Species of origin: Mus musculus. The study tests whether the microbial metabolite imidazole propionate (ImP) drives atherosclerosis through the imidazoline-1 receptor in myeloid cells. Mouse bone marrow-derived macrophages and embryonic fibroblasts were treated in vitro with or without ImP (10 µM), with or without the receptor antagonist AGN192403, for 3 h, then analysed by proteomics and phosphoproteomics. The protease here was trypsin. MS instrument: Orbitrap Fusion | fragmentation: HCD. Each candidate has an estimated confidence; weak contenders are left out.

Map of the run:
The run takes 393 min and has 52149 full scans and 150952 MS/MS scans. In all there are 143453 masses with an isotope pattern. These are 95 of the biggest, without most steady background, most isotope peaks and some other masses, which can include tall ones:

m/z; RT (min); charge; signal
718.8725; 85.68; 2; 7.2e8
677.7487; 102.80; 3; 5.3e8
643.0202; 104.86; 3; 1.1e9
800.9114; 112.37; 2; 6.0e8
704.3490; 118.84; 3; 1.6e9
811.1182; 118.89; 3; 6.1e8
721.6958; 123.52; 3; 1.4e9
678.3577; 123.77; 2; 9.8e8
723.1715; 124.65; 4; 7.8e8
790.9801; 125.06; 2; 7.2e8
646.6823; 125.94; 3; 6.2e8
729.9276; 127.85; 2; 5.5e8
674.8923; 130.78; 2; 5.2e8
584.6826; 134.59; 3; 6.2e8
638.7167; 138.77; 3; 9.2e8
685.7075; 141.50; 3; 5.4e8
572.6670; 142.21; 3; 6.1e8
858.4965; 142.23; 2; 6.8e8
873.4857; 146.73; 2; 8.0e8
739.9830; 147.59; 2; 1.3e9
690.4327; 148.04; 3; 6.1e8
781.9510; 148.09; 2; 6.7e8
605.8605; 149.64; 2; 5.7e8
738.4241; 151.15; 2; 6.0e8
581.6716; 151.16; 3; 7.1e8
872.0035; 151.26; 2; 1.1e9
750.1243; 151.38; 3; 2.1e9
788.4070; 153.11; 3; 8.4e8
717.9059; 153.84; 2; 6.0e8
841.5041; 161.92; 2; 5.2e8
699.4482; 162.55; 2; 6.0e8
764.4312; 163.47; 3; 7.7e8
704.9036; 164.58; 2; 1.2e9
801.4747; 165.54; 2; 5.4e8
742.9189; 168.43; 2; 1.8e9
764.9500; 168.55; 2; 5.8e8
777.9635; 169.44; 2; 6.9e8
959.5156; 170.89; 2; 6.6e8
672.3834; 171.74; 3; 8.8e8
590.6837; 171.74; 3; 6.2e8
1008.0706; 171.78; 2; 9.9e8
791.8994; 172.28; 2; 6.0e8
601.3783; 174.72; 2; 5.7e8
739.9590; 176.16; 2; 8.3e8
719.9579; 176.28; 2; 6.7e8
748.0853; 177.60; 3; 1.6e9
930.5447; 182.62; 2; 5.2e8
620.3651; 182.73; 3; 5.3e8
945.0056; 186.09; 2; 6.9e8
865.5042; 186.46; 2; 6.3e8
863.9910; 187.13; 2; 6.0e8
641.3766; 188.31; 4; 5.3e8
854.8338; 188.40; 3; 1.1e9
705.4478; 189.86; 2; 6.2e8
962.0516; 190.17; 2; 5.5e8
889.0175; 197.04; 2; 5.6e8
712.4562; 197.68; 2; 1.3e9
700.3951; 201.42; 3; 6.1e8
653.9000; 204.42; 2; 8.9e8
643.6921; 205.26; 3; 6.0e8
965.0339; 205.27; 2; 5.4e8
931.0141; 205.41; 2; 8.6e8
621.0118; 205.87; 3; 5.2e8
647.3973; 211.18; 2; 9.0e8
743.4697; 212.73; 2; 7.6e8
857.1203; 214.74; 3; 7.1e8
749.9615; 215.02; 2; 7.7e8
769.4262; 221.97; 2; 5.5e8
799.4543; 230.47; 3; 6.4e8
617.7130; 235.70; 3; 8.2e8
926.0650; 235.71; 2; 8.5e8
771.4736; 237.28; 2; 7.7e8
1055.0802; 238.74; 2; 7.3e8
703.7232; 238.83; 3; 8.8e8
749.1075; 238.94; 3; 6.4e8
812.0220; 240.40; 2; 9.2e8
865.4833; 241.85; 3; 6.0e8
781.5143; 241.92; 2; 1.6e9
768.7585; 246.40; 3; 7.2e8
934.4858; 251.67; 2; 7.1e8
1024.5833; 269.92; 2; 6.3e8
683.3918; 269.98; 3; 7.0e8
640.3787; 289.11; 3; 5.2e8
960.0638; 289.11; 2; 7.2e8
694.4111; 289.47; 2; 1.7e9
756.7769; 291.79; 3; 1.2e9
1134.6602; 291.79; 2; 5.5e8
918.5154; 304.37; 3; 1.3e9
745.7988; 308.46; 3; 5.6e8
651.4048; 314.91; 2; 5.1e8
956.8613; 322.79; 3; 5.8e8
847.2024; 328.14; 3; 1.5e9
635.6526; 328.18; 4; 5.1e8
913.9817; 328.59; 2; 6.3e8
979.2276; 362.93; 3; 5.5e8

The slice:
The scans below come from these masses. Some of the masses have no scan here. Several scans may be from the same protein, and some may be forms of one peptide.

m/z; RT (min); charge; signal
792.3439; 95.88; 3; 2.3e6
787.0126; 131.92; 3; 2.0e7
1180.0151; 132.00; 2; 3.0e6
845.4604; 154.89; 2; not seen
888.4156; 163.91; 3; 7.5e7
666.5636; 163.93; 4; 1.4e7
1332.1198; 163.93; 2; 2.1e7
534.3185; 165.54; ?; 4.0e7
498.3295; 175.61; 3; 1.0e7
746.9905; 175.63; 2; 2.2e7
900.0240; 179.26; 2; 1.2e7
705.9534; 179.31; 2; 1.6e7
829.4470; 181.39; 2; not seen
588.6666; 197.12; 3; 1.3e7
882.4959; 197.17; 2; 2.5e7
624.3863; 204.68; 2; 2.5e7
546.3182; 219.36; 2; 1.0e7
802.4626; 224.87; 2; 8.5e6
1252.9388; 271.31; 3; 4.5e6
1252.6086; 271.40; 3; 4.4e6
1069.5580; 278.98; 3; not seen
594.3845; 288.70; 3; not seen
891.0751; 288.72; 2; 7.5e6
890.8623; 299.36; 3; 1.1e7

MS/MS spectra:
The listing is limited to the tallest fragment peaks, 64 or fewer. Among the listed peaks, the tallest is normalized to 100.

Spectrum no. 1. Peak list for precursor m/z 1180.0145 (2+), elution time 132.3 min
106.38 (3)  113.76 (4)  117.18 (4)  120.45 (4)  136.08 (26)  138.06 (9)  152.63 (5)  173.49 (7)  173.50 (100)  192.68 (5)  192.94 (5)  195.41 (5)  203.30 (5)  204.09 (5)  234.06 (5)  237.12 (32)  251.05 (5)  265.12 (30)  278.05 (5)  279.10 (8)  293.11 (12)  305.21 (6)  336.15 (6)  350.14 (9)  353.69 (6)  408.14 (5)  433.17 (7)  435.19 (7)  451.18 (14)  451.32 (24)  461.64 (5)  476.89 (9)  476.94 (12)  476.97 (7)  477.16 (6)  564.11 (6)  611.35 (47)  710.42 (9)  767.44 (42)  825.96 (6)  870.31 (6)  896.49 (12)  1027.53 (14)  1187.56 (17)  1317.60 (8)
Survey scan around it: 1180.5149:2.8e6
Peptide call: TYADYESVNEC[+57.0215]MEGVC[+57.0215]K[+304.2071] - very strong
Ion assignments: 451.32 = y1, 611.35 = y2, 710.42 = y3, 767.44 = y4, 896.49 = y5, 1027.53 = y6, 1187.56 = y7, 265.12 = b2, 336.15 = b3, 451.18 = b4, 433.17 = b4-H2O, 237.12 = a2, 279.10 = internal-DY, 293.11 = internal-YE, 350.14 = internal-YAD, 408.14 = internal-DYE, 136.08 = imm. Y, 305.21 = intact tag

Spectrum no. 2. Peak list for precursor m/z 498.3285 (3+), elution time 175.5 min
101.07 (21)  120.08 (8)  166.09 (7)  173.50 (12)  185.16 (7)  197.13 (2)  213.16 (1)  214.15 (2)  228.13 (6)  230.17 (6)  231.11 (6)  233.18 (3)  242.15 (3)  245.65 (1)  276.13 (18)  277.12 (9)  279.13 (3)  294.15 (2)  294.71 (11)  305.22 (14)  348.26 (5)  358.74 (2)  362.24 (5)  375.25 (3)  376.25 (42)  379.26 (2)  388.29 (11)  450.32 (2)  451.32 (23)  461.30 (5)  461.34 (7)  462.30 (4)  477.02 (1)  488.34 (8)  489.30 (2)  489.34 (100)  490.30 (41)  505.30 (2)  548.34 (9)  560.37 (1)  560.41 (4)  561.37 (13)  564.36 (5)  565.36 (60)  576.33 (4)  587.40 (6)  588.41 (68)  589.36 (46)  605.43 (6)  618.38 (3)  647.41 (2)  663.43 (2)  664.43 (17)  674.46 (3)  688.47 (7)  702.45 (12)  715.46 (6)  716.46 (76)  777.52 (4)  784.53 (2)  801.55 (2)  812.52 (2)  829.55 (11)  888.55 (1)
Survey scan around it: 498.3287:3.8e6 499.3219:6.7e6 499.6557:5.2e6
Peptide call: [+304.2071]-AIVQLVNK[+304.2071] - very strong
Ion assignments: 451.32 = y1, 565.36 = y2, 664.43 = y3, 777.52 = y4, 376.25 = b1, 489.34 = b2, 588.41 = b3, 716.46 = b4, 829.55 = b5, 548.34 = y2-NH3, 647.41 = y3-NH3, 888.55 = y5-NH3, 812.52 = b5-NH3, 348.26 = a1, 461.34 = a2, 560.41 = a3, 688.47 = a4, 801.55 = a5, 185.16 = internal-IV-CO, 213.16 = internal-IV, 214.15 = internal-QL-CO, 228.13 = internal-VQ, 242.15 = internal-QL, 101.07 = imm. Q, 305.22 = intact tag

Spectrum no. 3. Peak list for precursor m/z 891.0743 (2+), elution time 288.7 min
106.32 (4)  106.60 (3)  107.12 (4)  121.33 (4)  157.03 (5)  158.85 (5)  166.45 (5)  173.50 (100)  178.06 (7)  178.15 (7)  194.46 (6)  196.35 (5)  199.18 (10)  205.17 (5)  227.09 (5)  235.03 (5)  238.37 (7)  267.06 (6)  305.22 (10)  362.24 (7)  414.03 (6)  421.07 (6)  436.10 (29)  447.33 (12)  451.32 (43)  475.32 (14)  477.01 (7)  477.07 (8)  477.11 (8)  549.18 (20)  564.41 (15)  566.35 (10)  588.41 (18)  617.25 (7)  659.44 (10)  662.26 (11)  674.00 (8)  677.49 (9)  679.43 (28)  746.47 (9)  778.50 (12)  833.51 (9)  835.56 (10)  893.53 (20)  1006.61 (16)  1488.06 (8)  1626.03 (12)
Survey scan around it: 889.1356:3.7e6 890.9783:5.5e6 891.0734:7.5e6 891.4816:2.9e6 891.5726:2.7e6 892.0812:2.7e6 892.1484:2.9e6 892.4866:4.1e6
Peptide call: [+304.2071]-GIIASSIGTILK[+304.2071] - very strong
Ion assignments: 451.32 = y1, 564.41 = y2, 677.49 = y3, 835.56 = y5, 362.24 = b1, 475.32 = b2, 588.41 = b3, 659.44 = b4, 746.47 = b5, 833.51 = b6, 447.33 = a2, 305.22 = intact tag

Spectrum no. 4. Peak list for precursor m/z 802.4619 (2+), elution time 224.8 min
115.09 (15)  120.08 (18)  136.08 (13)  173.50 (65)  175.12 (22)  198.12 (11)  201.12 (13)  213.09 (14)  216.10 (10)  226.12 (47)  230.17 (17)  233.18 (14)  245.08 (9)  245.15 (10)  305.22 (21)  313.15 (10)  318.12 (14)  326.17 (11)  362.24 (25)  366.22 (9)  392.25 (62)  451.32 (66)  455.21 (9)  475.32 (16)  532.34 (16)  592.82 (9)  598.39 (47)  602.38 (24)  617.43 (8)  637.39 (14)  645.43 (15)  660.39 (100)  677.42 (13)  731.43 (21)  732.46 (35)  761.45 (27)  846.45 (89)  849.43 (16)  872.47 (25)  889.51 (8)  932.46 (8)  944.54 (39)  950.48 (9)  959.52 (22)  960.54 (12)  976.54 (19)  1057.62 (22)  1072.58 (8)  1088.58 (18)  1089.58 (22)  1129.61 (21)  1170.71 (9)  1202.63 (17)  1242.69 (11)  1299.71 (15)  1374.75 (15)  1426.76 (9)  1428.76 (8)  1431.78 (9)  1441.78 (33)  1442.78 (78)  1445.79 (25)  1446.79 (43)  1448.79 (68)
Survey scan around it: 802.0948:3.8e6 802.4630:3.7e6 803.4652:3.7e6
Peptide call: [+304.2071]-GLGLSPDLIVC[+57.0215]R - very strong
Ion assignments: 175.12 = y1, 660.39 = y5, 872.47 = y7, 1072.58 = y9, 1129.61 = y10, 1242.69 = y11, 362.24 = b1, 475.32 = b2, 532.34 = b3, 645.43 = b4, 732.46 = b5, 944.54 = b7, 1057.62 = b8, 1170.71 = b9, 318.12 = y2-NH3, 617.43 = a4, 326.17 = internal-PDL, 305.22 = intact tag

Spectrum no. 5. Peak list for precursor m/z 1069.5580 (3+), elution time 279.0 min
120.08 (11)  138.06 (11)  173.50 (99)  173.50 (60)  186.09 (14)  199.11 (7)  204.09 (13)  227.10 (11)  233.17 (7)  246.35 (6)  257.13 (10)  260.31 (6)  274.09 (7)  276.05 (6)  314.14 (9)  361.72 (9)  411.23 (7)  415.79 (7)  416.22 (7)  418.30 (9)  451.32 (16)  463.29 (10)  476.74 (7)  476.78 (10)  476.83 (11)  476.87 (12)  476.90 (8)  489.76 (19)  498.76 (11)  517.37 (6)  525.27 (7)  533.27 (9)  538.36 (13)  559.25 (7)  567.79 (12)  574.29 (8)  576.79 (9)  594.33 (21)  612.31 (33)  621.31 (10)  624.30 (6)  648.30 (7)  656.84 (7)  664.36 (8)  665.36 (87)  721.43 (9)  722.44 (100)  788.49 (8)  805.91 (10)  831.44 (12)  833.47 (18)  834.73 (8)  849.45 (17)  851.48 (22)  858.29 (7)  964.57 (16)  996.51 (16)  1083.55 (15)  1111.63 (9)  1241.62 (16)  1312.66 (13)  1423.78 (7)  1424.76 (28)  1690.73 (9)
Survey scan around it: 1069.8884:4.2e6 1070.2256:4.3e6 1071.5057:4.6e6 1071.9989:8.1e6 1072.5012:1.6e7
Peptide call: [+304.2071]-GTMAPSFSSAAGQLATPESFIEPSSK[+304.2071] - very strong
Ion assignments: 451.32 = y1, 538.36 = y2, 722.44 = y4, 361.72 = y4^2, 851.48 = y5, 964.57 = y6, 1111.63 = y7, 664.36 = y9^2, 1424.76 = y10, 463.29 = b2, 594.33 = b3, 665.36 = b4, 849.45 = b6, 996.51 = b7, 1083.55 = b8, 1241.62 = b10, 1312.66 = b11, 833.47 = y5-H2O, 831.44 = b6-H2O, 186.09 = internal-GQ, 199.11 = internal-TP, 227.10 = internal-PE, 257.13 = internal-AGQ, 314.14 = internal-PES, 574.29 = internal-PESFI, 120.08 = imm. F

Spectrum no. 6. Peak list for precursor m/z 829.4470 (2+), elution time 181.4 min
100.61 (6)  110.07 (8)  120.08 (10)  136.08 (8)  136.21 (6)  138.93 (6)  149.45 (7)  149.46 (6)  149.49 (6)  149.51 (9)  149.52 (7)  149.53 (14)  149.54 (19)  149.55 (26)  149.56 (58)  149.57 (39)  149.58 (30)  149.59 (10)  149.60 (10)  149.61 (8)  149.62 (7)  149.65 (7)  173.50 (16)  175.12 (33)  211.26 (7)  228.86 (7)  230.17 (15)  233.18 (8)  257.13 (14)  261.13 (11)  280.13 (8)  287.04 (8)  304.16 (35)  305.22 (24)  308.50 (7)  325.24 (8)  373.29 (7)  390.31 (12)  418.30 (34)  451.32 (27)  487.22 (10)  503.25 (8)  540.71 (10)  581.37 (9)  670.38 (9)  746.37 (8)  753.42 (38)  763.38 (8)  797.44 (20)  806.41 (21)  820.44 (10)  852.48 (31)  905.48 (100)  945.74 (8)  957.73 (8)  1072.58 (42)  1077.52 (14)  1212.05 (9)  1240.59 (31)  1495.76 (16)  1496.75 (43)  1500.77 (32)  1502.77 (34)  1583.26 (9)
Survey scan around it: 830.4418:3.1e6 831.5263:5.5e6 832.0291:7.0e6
Peptide call: [+304.2071]-LYGDVPYIEER - strong
Ion assignments: 175.12 = y1, 304.16 = y2, 806.41 = y6, 905.48 = y7, 1077.52 = y9, 1240.59 = y10, 418.30 = b1, 581.37 = b2, 753.42 = b4, 852.48 = b5, 390.31 = a1, 820.44 = p-H2O^2, 503.25 = internal-PYIE, 136.08 = imm. Y, 305.22 = intact tag

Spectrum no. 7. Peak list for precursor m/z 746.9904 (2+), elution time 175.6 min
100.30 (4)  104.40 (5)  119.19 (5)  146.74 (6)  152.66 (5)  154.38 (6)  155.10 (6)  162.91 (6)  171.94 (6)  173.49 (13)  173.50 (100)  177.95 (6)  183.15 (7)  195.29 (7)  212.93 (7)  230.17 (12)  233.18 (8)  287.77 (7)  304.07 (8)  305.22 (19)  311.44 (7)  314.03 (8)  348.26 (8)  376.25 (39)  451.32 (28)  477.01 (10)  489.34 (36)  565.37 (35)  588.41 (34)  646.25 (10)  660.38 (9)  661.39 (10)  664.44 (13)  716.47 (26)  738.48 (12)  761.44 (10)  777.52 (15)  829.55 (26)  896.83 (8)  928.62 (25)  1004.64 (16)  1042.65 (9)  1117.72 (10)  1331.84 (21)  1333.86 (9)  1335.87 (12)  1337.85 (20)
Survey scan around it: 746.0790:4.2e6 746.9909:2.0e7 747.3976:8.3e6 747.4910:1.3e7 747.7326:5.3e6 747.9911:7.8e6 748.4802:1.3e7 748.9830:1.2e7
Same neutral mass as scan 2, in a different charge state and at about the same time. Recurring here: scan 2's b2, b3, b4, b5, y1, y2, y3 and y4.
Peptide call: [+304.2071]-AIVQLVNK[+304.2071] - very strong
Ion assignments: 451.32 = y1, 565.37 = y2, 664.44 = y3, 777.52 = y4, 1004.64 = y6, 1117.72 = y7, 376.25 = b1, 489.34 = b2, 588.41 = b3, 716.47 = b4, 829.55 = b5, 928.62 = b6, 348.26 = a1, 738.48 = p-NH3^2, 305.22 = intact tag

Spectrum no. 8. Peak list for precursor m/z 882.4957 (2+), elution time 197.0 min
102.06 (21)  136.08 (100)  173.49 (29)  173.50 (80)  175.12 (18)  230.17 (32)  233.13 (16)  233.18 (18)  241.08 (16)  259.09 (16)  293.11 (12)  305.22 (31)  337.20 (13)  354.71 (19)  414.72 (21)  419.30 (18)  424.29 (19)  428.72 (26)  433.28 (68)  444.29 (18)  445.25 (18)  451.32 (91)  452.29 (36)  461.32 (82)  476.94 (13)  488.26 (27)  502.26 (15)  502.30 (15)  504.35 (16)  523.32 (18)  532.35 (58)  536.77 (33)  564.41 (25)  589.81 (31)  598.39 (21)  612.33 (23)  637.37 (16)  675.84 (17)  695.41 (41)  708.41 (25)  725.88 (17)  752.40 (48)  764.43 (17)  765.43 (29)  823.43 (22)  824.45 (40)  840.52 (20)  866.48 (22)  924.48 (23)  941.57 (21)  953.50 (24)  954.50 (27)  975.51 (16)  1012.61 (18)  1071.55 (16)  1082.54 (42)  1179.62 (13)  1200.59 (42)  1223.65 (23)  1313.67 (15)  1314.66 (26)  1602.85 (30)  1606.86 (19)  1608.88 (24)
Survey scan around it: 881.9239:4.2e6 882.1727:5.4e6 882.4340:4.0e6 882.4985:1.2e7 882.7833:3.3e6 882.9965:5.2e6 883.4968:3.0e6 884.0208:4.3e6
Peptide call: [+304.2071]-FANDATFEIK[+304.2071] - very strong
Ion assignments: 451.32 = y1, 564.41 = y2, 840.52 = y4, 941.57 = y5, 1012.61 = y6, 452.29 = b1, 523.32 = b2, 637.37 = b3, 752.40 = b4, 823.43 = b5, 924.48 = b6, 1071.55 = b7, 1200.59 = b8, 1313.67 = b9, 424.29 = a1, 102.06 = imm. E, 305.22 = intact tag

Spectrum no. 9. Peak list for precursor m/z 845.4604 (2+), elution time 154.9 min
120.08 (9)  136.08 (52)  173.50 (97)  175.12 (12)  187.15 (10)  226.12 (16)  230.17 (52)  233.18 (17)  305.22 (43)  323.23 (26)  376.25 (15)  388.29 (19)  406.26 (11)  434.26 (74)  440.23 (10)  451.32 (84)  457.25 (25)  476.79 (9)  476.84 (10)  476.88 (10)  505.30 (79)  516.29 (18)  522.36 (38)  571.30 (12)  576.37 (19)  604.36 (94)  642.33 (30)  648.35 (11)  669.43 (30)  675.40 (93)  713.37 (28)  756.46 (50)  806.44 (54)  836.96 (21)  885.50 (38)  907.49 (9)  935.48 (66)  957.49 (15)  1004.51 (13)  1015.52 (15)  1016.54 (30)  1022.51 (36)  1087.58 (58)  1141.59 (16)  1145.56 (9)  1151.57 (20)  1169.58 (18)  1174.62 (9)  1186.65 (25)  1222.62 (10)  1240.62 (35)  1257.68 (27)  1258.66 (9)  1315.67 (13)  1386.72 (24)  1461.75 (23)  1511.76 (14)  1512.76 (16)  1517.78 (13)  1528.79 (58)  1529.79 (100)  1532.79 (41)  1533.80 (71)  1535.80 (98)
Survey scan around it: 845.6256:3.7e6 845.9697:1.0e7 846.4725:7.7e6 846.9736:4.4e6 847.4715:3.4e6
Peptide call: [+304.2071]-AGLEQELEAGVGGR - strong
Ion assignments: 175.12 = y1, 516.29 = y6, 1015.52 = y10, 376.25 = b1, 675.40 = b4, 1174.62 = b8, 1240.62 = y12-NH3, 305.22 = intact tag
Probable second peptide in the scan: [+304.2071]-EAVAMESFAK[+304.2071] [z=2] - 451.32 = y1, 505.30 = b2, 522.36 = y2, 604.36 = b3, 669.43 = y3, 756.46 = y4, 806.44 = b5, 885.50 = y5, 935.48 = b6, 1016.54 = y6, 1022.51 = b7, 1087.58 = y7, 1169.58 = b8, 1186.65 = y8

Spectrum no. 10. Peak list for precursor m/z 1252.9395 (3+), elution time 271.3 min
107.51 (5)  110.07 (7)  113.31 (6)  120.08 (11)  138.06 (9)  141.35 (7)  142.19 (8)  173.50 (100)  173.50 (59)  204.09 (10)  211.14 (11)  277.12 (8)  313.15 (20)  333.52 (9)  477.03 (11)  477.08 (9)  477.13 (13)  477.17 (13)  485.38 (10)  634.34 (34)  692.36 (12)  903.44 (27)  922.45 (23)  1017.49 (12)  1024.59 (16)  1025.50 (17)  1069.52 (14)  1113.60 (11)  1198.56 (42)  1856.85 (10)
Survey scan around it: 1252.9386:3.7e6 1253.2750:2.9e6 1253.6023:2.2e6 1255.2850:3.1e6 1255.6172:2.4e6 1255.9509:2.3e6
Peptide call: [+304.2071]-DANSTEFEPNTPVPLVIDMPEHNPGDLGGTMR as its M+2 isotope - weak; else [+304.2071]-DANSTEFEPN[+0.9840]TPVPLVIDMPEHNPGDLGGTMR as its M+1 isotope - very weak; else [+304.2071]-DANSTEFEPNTPVPLVIDMPEHN[+0.9840]PGDLGGTMR as its M+1 isotope - very weak
Either deamidation, or the instrument picked a heavier isotope.
Ion assignments, assuming the first: 634.34 = y6, 903.44 = y9, 1017.49 = y10, 692.36 = b4, 922.45 = b6, 1069.52 = b7, 1198.56 = b8, 313.15 = internal-PNT, 110.07 = imm. H, 120.08 = imm. F

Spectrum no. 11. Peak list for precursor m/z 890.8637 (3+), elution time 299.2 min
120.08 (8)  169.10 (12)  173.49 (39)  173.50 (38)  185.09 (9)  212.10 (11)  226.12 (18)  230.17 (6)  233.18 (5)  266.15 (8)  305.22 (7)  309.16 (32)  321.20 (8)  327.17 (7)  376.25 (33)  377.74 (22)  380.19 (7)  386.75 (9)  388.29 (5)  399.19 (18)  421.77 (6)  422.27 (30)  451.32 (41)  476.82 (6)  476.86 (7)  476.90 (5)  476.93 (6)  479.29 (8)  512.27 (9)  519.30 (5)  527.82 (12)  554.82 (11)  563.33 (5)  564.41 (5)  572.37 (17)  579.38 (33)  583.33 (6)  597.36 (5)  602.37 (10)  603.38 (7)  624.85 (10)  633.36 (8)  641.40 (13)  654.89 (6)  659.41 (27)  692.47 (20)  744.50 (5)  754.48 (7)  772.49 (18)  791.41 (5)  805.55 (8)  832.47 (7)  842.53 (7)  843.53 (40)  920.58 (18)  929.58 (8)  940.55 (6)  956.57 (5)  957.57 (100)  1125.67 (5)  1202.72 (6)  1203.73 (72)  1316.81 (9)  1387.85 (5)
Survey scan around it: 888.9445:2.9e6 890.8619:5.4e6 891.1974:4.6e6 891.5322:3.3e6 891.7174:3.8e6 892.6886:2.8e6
Peptide call: [+304.2071]-APVSLANPAGTALPSVDLLQK[+304.2071] - very strong
Ion assignments: 451.32 = y1, 579.38 = y2, 692.47 = y3, 805.55 = y4, 920.58 = y5, 1203.73 = y8, 602.37 = y8^2, 1316.81 = y9, 1387.85 = y10, 376.25 = b1, 572.37 = b3, 659.41 = b4, 772.49 = b5, 843.53 = b6, 957.57 = b7, 1125.67 = b9, 641.40 = b4-H2O, 754.48 = b5-H2O, 940.55 = b7-NH3, 744.50 = a5, 929.58 = a7, 169.10 = internal-PA, 185.09 = internal-PS, 212.10 = internal-NP, 226.12 = internal-PAG, 327.17 = internal-PAGT, 399.19 = internal-PSVD, 512.27 = internal-PSVDL, 305.22 = intact tag

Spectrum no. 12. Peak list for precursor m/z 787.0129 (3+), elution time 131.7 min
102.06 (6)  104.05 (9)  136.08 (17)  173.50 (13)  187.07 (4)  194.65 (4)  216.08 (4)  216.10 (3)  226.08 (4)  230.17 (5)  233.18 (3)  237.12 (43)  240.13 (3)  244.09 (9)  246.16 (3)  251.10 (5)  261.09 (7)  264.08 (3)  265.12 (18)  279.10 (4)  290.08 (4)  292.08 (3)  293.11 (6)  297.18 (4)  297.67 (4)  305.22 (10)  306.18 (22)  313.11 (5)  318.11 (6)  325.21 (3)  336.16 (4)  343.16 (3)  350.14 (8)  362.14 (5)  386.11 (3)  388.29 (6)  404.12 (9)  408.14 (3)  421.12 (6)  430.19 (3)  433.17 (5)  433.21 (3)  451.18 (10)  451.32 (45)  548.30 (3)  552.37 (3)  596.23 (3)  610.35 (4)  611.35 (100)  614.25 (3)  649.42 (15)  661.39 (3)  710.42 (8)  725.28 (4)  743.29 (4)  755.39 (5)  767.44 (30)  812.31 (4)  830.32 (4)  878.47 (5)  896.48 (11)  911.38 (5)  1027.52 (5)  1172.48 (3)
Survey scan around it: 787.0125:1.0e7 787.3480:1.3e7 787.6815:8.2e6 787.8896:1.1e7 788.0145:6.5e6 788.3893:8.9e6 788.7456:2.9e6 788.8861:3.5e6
The same neutral mass as scan 1, at another charge. Recurring here: scan 1's b3, b4, y1, y2, y3, y4, y5 and y6.
Peptide call: TYADYESVNEC[+57.0215]MEGVC[+57.0215]K[+304.2071] - very strong
Ion assignments: 451.32 = y1, 611.35 = y2, 306.18 = y2^2, 710.42 = y3, 767.44 = y4, 896.48 = y5, 1027.52 = y6, 265.12 = b2, 336.16 = b3, 451.18 = b4, 614.25 = b5, 743.29 = b6, 830.32 = b7, 1172.48 = b10, 297.67 = y2-NH3^2, 878.47 = y5-H2O, 433.17 = b4-H2O, 596.23 = b5-H2O, 725.28 = b6-H2O, 812.31 = b7-H2O, 911.38 = b8-H2O, 237.12 = a2, 187.07 = internal-AD, 216.10 = internal-NE-CO, 226.08 = internal-NE-H2O, 244.09 = internal-NE, 251.10 = internal-DY-CO, 261.09 = internal-ME, 264.08 = internal-C[+57.0215]M-CO, 279.10 = internal-DY, 290.08 = internal-EC[+57.0215], 292.08 = internal-C[+57.0215]M, 293.11 = internal-YE, 318.11 = internal-MEG, 343.16 = internal-VNE, 350.14 = internal-YAD, 386.11 = internal-NEC[+57.0215]-H2O, 404.12 = internal-NEC[+57.0215], 408.14 = internal-DYE, 421.12 = internal-EC[+57.0215]M, 430.19 = internal-ESVN, 102.06 = imm. E, 104.05 = imm. M, 136.08 = imm. Y, 305.22 = intact tag

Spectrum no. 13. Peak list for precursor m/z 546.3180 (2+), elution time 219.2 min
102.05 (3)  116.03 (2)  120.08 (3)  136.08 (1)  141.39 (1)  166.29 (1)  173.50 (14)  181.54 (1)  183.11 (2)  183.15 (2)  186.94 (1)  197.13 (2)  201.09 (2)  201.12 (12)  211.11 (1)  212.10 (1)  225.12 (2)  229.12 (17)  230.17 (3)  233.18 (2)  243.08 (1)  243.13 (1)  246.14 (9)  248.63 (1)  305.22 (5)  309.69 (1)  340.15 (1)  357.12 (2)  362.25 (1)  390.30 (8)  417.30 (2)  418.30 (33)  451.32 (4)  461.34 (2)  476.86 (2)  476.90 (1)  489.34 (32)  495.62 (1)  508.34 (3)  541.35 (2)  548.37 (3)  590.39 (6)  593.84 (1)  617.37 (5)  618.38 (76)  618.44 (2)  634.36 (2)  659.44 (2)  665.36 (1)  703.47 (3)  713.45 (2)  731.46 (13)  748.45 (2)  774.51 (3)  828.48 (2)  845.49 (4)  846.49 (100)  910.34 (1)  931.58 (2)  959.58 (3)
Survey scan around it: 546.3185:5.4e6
Peptide call: [+304.2071]-LAELDLN - very strong
Ion assignments: 246.14 = y2, 418.30 = b1, 489.34 = b2, 618.38 = b3, 731.46 = b4, 846.49 = b5, 959.58 = b6, 116.03 = y1-NH3, 229.12 = y2-NH3, 713.45 = b4-H2O, 828.48 = b5-H2O, 390.30 = a1, 461.34 = a2, 590.39 = a3, 703.47 = a4, 931.58 = a6, 201.09 = internal-AE, 225.12 = internal-EL-H2O, 243.13 = internal-EL, 102.05 = imm. E, 305.22 = intact tag

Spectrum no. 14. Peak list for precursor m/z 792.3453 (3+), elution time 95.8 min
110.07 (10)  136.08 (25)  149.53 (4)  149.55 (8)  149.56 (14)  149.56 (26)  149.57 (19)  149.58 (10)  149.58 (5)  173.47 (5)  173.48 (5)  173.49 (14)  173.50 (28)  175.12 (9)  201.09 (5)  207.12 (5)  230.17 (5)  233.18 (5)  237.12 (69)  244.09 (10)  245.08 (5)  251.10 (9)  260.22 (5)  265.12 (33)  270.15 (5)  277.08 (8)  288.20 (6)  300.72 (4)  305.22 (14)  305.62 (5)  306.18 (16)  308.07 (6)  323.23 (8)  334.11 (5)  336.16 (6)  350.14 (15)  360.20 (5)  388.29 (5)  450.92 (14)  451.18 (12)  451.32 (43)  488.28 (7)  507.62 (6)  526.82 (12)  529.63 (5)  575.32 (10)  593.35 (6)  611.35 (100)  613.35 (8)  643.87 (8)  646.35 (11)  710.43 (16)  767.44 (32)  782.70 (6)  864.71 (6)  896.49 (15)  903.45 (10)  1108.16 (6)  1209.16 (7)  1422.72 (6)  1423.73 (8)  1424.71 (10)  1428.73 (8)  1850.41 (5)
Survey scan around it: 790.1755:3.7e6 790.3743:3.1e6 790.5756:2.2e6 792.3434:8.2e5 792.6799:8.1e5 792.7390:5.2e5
Compared with scan 12, the neutral mass is about 16.00 Da heavier. Shared peaks include that scan's b3, b4, y1, y2, y2^2, y3, y4 and y5.
Peptide call: TYADYESVNEC[+57.0215]M[+15.9949]EGVC[+57.0215]K[+304.2071] - very strong
Ion assignments: 451.32 = y1, 611.35 = y2, 306.18 = y2^2, 710.43 = y3, 767.44 = y4, 896.49 = y5, 265.12 = b2, 336.16 = b3, 451.18 = b4, 237.12 = a2, 244.09 = internal-NE, 277.08 = internal-M[+15.9949]E, 308.07 = internal-C[+57.0215]M[+15.9949], 334.11 = internal-M[+15.9949]EG, 350.14 = internal-YAD, 136.08 = imm. Y, 305.22 = intact tag

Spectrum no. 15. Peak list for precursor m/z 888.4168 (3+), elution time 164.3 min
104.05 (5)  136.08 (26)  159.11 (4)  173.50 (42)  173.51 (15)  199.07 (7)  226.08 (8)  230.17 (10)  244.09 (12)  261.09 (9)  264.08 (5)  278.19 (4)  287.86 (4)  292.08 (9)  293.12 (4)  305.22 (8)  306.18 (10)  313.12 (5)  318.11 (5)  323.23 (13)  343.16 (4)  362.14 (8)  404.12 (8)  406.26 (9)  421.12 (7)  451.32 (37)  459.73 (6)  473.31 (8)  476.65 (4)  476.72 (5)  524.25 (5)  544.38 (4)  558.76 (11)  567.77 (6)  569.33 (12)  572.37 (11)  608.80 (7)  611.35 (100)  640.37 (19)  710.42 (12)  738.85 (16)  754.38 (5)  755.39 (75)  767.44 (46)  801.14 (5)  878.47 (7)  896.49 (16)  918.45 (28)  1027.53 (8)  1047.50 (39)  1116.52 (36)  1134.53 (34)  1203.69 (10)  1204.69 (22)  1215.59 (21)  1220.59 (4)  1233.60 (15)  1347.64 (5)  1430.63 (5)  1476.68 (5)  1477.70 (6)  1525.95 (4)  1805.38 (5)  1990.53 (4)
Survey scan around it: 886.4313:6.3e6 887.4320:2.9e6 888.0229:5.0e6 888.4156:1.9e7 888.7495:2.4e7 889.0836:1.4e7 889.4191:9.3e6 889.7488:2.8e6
Relative to scan 12, the neutral mass is about 304.21 Da heavier. Shared peaks include that scan's y1, y2, y2^2, y3, y4, y5 and y6. Shifted by that mass: that scan's b2 to 569.33, b3 to 640.37, b4 to 755.39, b5 to 918.45, b6 to 1047.50.
Peptide call: [+304.2071]-TYADYESVNEC[+57.0215]MEGVC[+57.0215]K[+304.2071] - very strong
Ion assignments: 451.32 = y1, 611.35 = y2, 306.18 = y2^2, 710.42 = y3, 767.44 = y4, 896.49 = y5, 1027.53 = y6, 1430.63 = y9, 406.26 = b1, 569.33 = b2, 640.37 = b3, 755.39 = b4, 918.45 = b5, 1047.50 = b6, 1134.53 = b7, 1233.60 = b8, 1347.64 = b9, 1476.68 = b10, 878.47 = y5-H2O, 1116.52 = b7-H2O, 1215.59 = b8-H2O, 226.08 = internal-NE-H2O, 244.09 = internal-NE, 261.09 = internal-ME, 264.08 = internal-C[+57.0215]M-CO, 292.08 = internal-C[+57.0215]M, 293.12 = internal-YE, 318.11 = internal-MEG, 343.16 = internal-VNE, 404.12 = internal-NEC[+57.0215], 421.12 = internal-EC[+57.0215]M, 104.05 = imm. M, 136.08 = imm. Y, 305.22 = intact tag

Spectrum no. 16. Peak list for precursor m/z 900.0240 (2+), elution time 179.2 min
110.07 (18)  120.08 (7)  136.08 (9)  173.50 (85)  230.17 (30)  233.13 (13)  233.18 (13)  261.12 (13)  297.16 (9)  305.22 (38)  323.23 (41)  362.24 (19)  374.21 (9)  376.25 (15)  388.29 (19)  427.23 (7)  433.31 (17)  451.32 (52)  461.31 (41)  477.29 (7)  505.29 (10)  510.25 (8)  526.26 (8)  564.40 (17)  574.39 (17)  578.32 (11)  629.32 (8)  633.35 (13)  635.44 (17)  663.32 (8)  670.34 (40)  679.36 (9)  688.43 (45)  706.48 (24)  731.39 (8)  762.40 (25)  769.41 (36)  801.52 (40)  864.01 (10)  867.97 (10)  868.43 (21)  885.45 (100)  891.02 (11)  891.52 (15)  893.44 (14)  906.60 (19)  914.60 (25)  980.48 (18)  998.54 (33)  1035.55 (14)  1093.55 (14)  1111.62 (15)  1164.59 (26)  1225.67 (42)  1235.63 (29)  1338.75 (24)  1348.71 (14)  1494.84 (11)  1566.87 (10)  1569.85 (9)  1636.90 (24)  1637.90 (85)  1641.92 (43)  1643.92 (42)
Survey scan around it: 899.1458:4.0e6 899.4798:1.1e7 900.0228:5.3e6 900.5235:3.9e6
Peptide call: [+304.2071]-AEQEMSLAALK[+304.2071] - strong
Ion assignments: 451.32 = y1, 564.40 = y2, 635.44 = y3, 706.48 = y4, 906.60 = y6, 376.25 = b1, 505.29 = b2, 633.35 = b3, 762.40 = b4, 893.44 = b5, 980.48 = b6, 1093.55 = b7, 1164.59 = b8, 1235.63 = b9, 1348.71 = b10, 433.31 = y1-H2O, 891.02 = p-H2O^2, 305.22 = intact tag, 891.52 = p-H2O^2+i

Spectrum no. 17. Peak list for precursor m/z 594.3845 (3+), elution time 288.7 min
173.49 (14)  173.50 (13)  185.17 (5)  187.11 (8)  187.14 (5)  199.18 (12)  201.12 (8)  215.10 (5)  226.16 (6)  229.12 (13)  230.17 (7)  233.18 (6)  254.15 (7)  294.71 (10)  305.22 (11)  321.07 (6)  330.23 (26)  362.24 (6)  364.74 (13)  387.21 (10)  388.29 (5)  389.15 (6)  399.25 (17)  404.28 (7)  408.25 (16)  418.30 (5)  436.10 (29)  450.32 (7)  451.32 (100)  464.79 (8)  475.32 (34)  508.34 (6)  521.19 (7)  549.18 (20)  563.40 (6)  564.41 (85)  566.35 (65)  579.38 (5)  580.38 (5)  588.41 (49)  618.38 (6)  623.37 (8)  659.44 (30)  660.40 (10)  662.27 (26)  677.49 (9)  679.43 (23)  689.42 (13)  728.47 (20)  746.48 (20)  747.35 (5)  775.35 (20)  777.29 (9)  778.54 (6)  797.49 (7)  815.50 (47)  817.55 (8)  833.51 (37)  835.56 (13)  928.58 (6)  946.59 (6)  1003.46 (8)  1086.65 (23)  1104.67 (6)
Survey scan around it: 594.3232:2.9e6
Same neutral mass as scan 3, in a different charge state and at about the same time. Shared peaks include that scan's b3, b4, b5, b6, y1, y2, y3 and y5.
Peptide call: [+304.2071]-GIIASSIGTILK[+304.2071] - very strong
Ion assignments: 451.32 = y1, 564.41 = y2, 677.49 = y3, 778.54 = y4, 835.56 = y5, 362.24 = b1, 475.32 = b2, 588.41 = b3, 659.44 = b4, 746.48 = b5, 833.51 = b6, 946.59 = b7, 817.55 = y5-H2O, 728.47 = b5-H2O, 815.50 = b6-H2O, 928.58 = b7-H2O, 1086.65 = b9-H2O, 201.12 = internal-SI, 305.22 = intact tag

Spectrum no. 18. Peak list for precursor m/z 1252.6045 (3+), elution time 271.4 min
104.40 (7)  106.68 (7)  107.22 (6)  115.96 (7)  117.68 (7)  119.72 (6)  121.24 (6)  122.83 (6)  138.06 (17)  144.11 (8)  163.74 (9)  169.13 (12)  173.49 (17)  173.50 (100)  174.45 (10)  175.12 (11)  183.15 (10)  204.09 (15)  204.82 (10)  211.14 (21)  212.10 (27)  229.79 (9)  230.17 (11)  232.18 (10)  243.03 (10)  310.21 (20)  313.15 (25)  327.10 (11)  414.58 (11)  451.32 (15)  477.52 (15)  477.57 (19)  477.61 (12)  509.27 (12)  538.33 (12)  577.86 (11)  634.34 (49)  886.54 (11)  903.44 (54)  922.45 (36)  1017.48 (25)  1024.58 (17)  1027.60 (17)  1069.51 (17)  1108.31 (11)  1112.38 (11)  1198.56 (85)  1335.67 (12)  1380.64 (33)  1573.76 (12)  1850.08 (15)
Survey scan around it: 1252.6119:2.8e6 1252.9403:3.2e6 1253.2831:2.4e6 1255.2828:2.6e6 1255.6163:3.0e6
Peptide call: [+304.2071]-DANSTEFEPNTPVPLVIDMPEHNPGDLGGTMR as its M+1 isotope - moderate; else [+304.2071]-DANSTEFEPN[+0.9840]TPVPLVIDMPEHNPGDLGGTMR - very weak
Either deamidation, or the instrument picked a heavier isotope.
Ion assignments, assuming the first: 175.12 = y1, 634.34 = y6, 903.44 = y9, 1017.48 = y10, 1380.64 = y13, 922.45 = b6, 1069.51 = b7, 1198.56 = b8, 310.21 = internal-VPL, 313.15 = internal-PNT, 509.27 = internal-PNTPV, 538.33 = internal-PLVID

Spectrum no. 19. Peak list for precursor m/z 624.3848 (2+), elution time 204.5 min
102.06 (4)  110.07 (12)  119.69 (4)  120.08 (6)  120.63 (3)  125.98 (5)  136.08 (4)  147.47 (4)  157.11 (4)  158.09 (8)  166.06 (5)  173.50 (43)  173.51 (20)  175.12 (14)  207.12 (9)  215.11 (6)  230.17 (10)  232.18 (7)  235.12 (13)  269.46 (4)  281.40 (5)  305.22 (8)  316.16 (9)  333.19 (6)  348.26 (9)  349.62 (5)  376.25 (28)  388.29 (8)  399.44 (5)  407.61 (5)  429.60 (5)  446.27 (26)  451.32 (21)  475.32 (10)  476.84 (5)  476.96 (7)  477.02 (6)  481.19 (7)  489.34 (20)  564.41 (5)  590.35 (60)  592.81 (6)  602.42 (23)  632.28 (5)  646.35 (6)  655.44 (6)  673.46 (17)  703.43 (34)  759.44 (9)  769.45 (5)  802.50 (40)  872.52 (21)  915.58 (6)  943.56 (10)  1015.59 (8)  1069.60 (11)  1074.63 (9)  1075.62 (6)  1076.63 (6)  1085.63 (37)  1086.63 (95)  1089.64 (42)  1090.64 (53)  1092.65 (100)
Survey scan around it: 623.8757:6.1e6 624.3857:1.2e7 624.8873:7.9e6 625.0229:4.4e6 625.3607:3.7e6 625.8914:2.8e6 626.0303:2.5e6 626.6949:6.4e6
Peptide call: [+304.2071]-AILAELTGR - very strong
Ion assignments: 175.12 = y1, 333.19 = y3, 446.27 = y4, 646.35 = y6, 759.44 = y7, 872.52 = y8, 376.25 = b1, 489.34 = b2, 602.42 = b3, 673.46 = b4, 802.50 = b5, 915.58 = b6, 157.11 = y1-H2O, 158.09 = y1-NH3, 215.11 = y2-NH3, 316.16 = y3-NH3, 348.26 = a1, 102.06 = imm. E, 305.22 = intact tag

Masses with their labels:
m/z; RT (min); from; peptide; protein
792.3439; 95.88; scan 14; TYADYESVNEC[+57.0215]M[+15.9949]EGVC[+57.0215]K[+304.2071]; Erh
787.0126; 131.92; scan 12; TYADYESVNEC[+57.0215]MEGVC[+57.0215]K[+304.2071]; Erh
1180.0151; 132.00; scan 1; TYADYESVNEC[+57.0215]MEGVC[+57.0215]K[+304.2071]; Erh
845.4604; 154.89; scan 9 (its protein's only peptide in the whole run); [+304.2071]-AGLEQELEAGVGGR; Prmt6 (rests on one peptide)
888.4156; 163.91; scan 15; [+304.2071]-TYADYESVNEC[+57.0215]MEGVC[+57.0215]K[+304.2071]; Erh
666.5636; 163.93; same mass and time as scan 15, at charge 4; [+304.2071]-TYADYESVNEC[+57.0215]MEGVC[+57.0215]K[+304.2071]; Erh
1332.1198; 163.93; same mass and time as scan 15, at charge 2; [+304.2071]-TYADYESVNEC[+57.0215]MEGVC[+57.0215]K[+304.2071]; Erh
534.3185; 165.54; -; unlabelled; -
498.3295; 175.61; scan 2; [+304.2071]-AIVQLVNK[+304.2071]; Pafah1b3
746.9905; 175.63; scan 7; [+304.2071]-AIVQLVNK[+304.2071]; Pafah1b3
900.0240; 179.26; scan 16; [+304.2071]-AEQEMSLAALK[+304.2071]; Dcp1a
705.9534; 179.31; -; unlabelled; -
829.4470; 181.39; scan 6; [+304.2071]-LYGDVPYIEER; Ctps2
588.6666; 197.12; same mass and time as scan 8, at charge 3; [+304.2071]-FANDATFEIK[+304.2071]; Pdha1
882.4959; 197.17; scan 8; [+304.2071]-FANDATFEIK[+304.2071]; Pdha1
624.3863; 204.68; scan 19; [+304.2071]-AILAELTGR; Pdha1
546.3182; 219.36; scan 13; [+304.2071]-LAELDLN; Ctps2
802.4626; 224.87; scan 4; [+304.2071]-GLGLSPDLIVC[+57.0215]R; Ctps2
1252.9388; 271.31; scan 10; [+304.2071]-DANSTEFEPNTPVPLVIDMPEHNPGDLGGTMR as its M+2 isotope (only a guess); Ctps2, if the peptide is right
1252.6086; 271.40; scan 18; [+304.2071]-DANSTEFEPNTPVPLVIDMPEHNPGDLGGTMR as its M+1 isotope (uncertain); Ctps2
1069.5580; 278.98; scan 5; [+304.2071]-GTMAPSFSSAAGQLATPESFIEPSSK[+304.2071]; Dcp1a
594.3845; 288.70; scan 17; [+304.2071]-GIIASSIGTILK[+304.2071]; Ctps2
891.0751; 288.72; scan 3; [+304.2071]-GIIASSIGTILK[+304.2071]; Ctps2
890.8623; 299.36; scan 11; [+304.2071]-APVSLANPAGTALPSVDLLQK[+304.2071]; Dcp1a

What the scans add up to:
- Scans 3, 4, 6, 13, 17 and 18: 5 peptides of CTP synthase 2 (Ctps2, P70303). These scans cover residues 17-28, 206-217, 418-449, 467-477 and 580-586 of its 586 residues. Scan 10 may belong here too.
- Scans 5, 11 and 16: 3 peptides of mRNA-decapping enzyme 1A (Dcp1a, Q91YD3). These scans cover residues 27-37, 396-416 and 434-459 of its 602 residues.
- Scans 8 and 19: 2 peptides of Pyruvate dehydrogenase E1 component subunit alpha, somatic form, mitochondrial (Pdha1, P35486). These scans cover residues 30-39 and 133-141 of its 390 residues.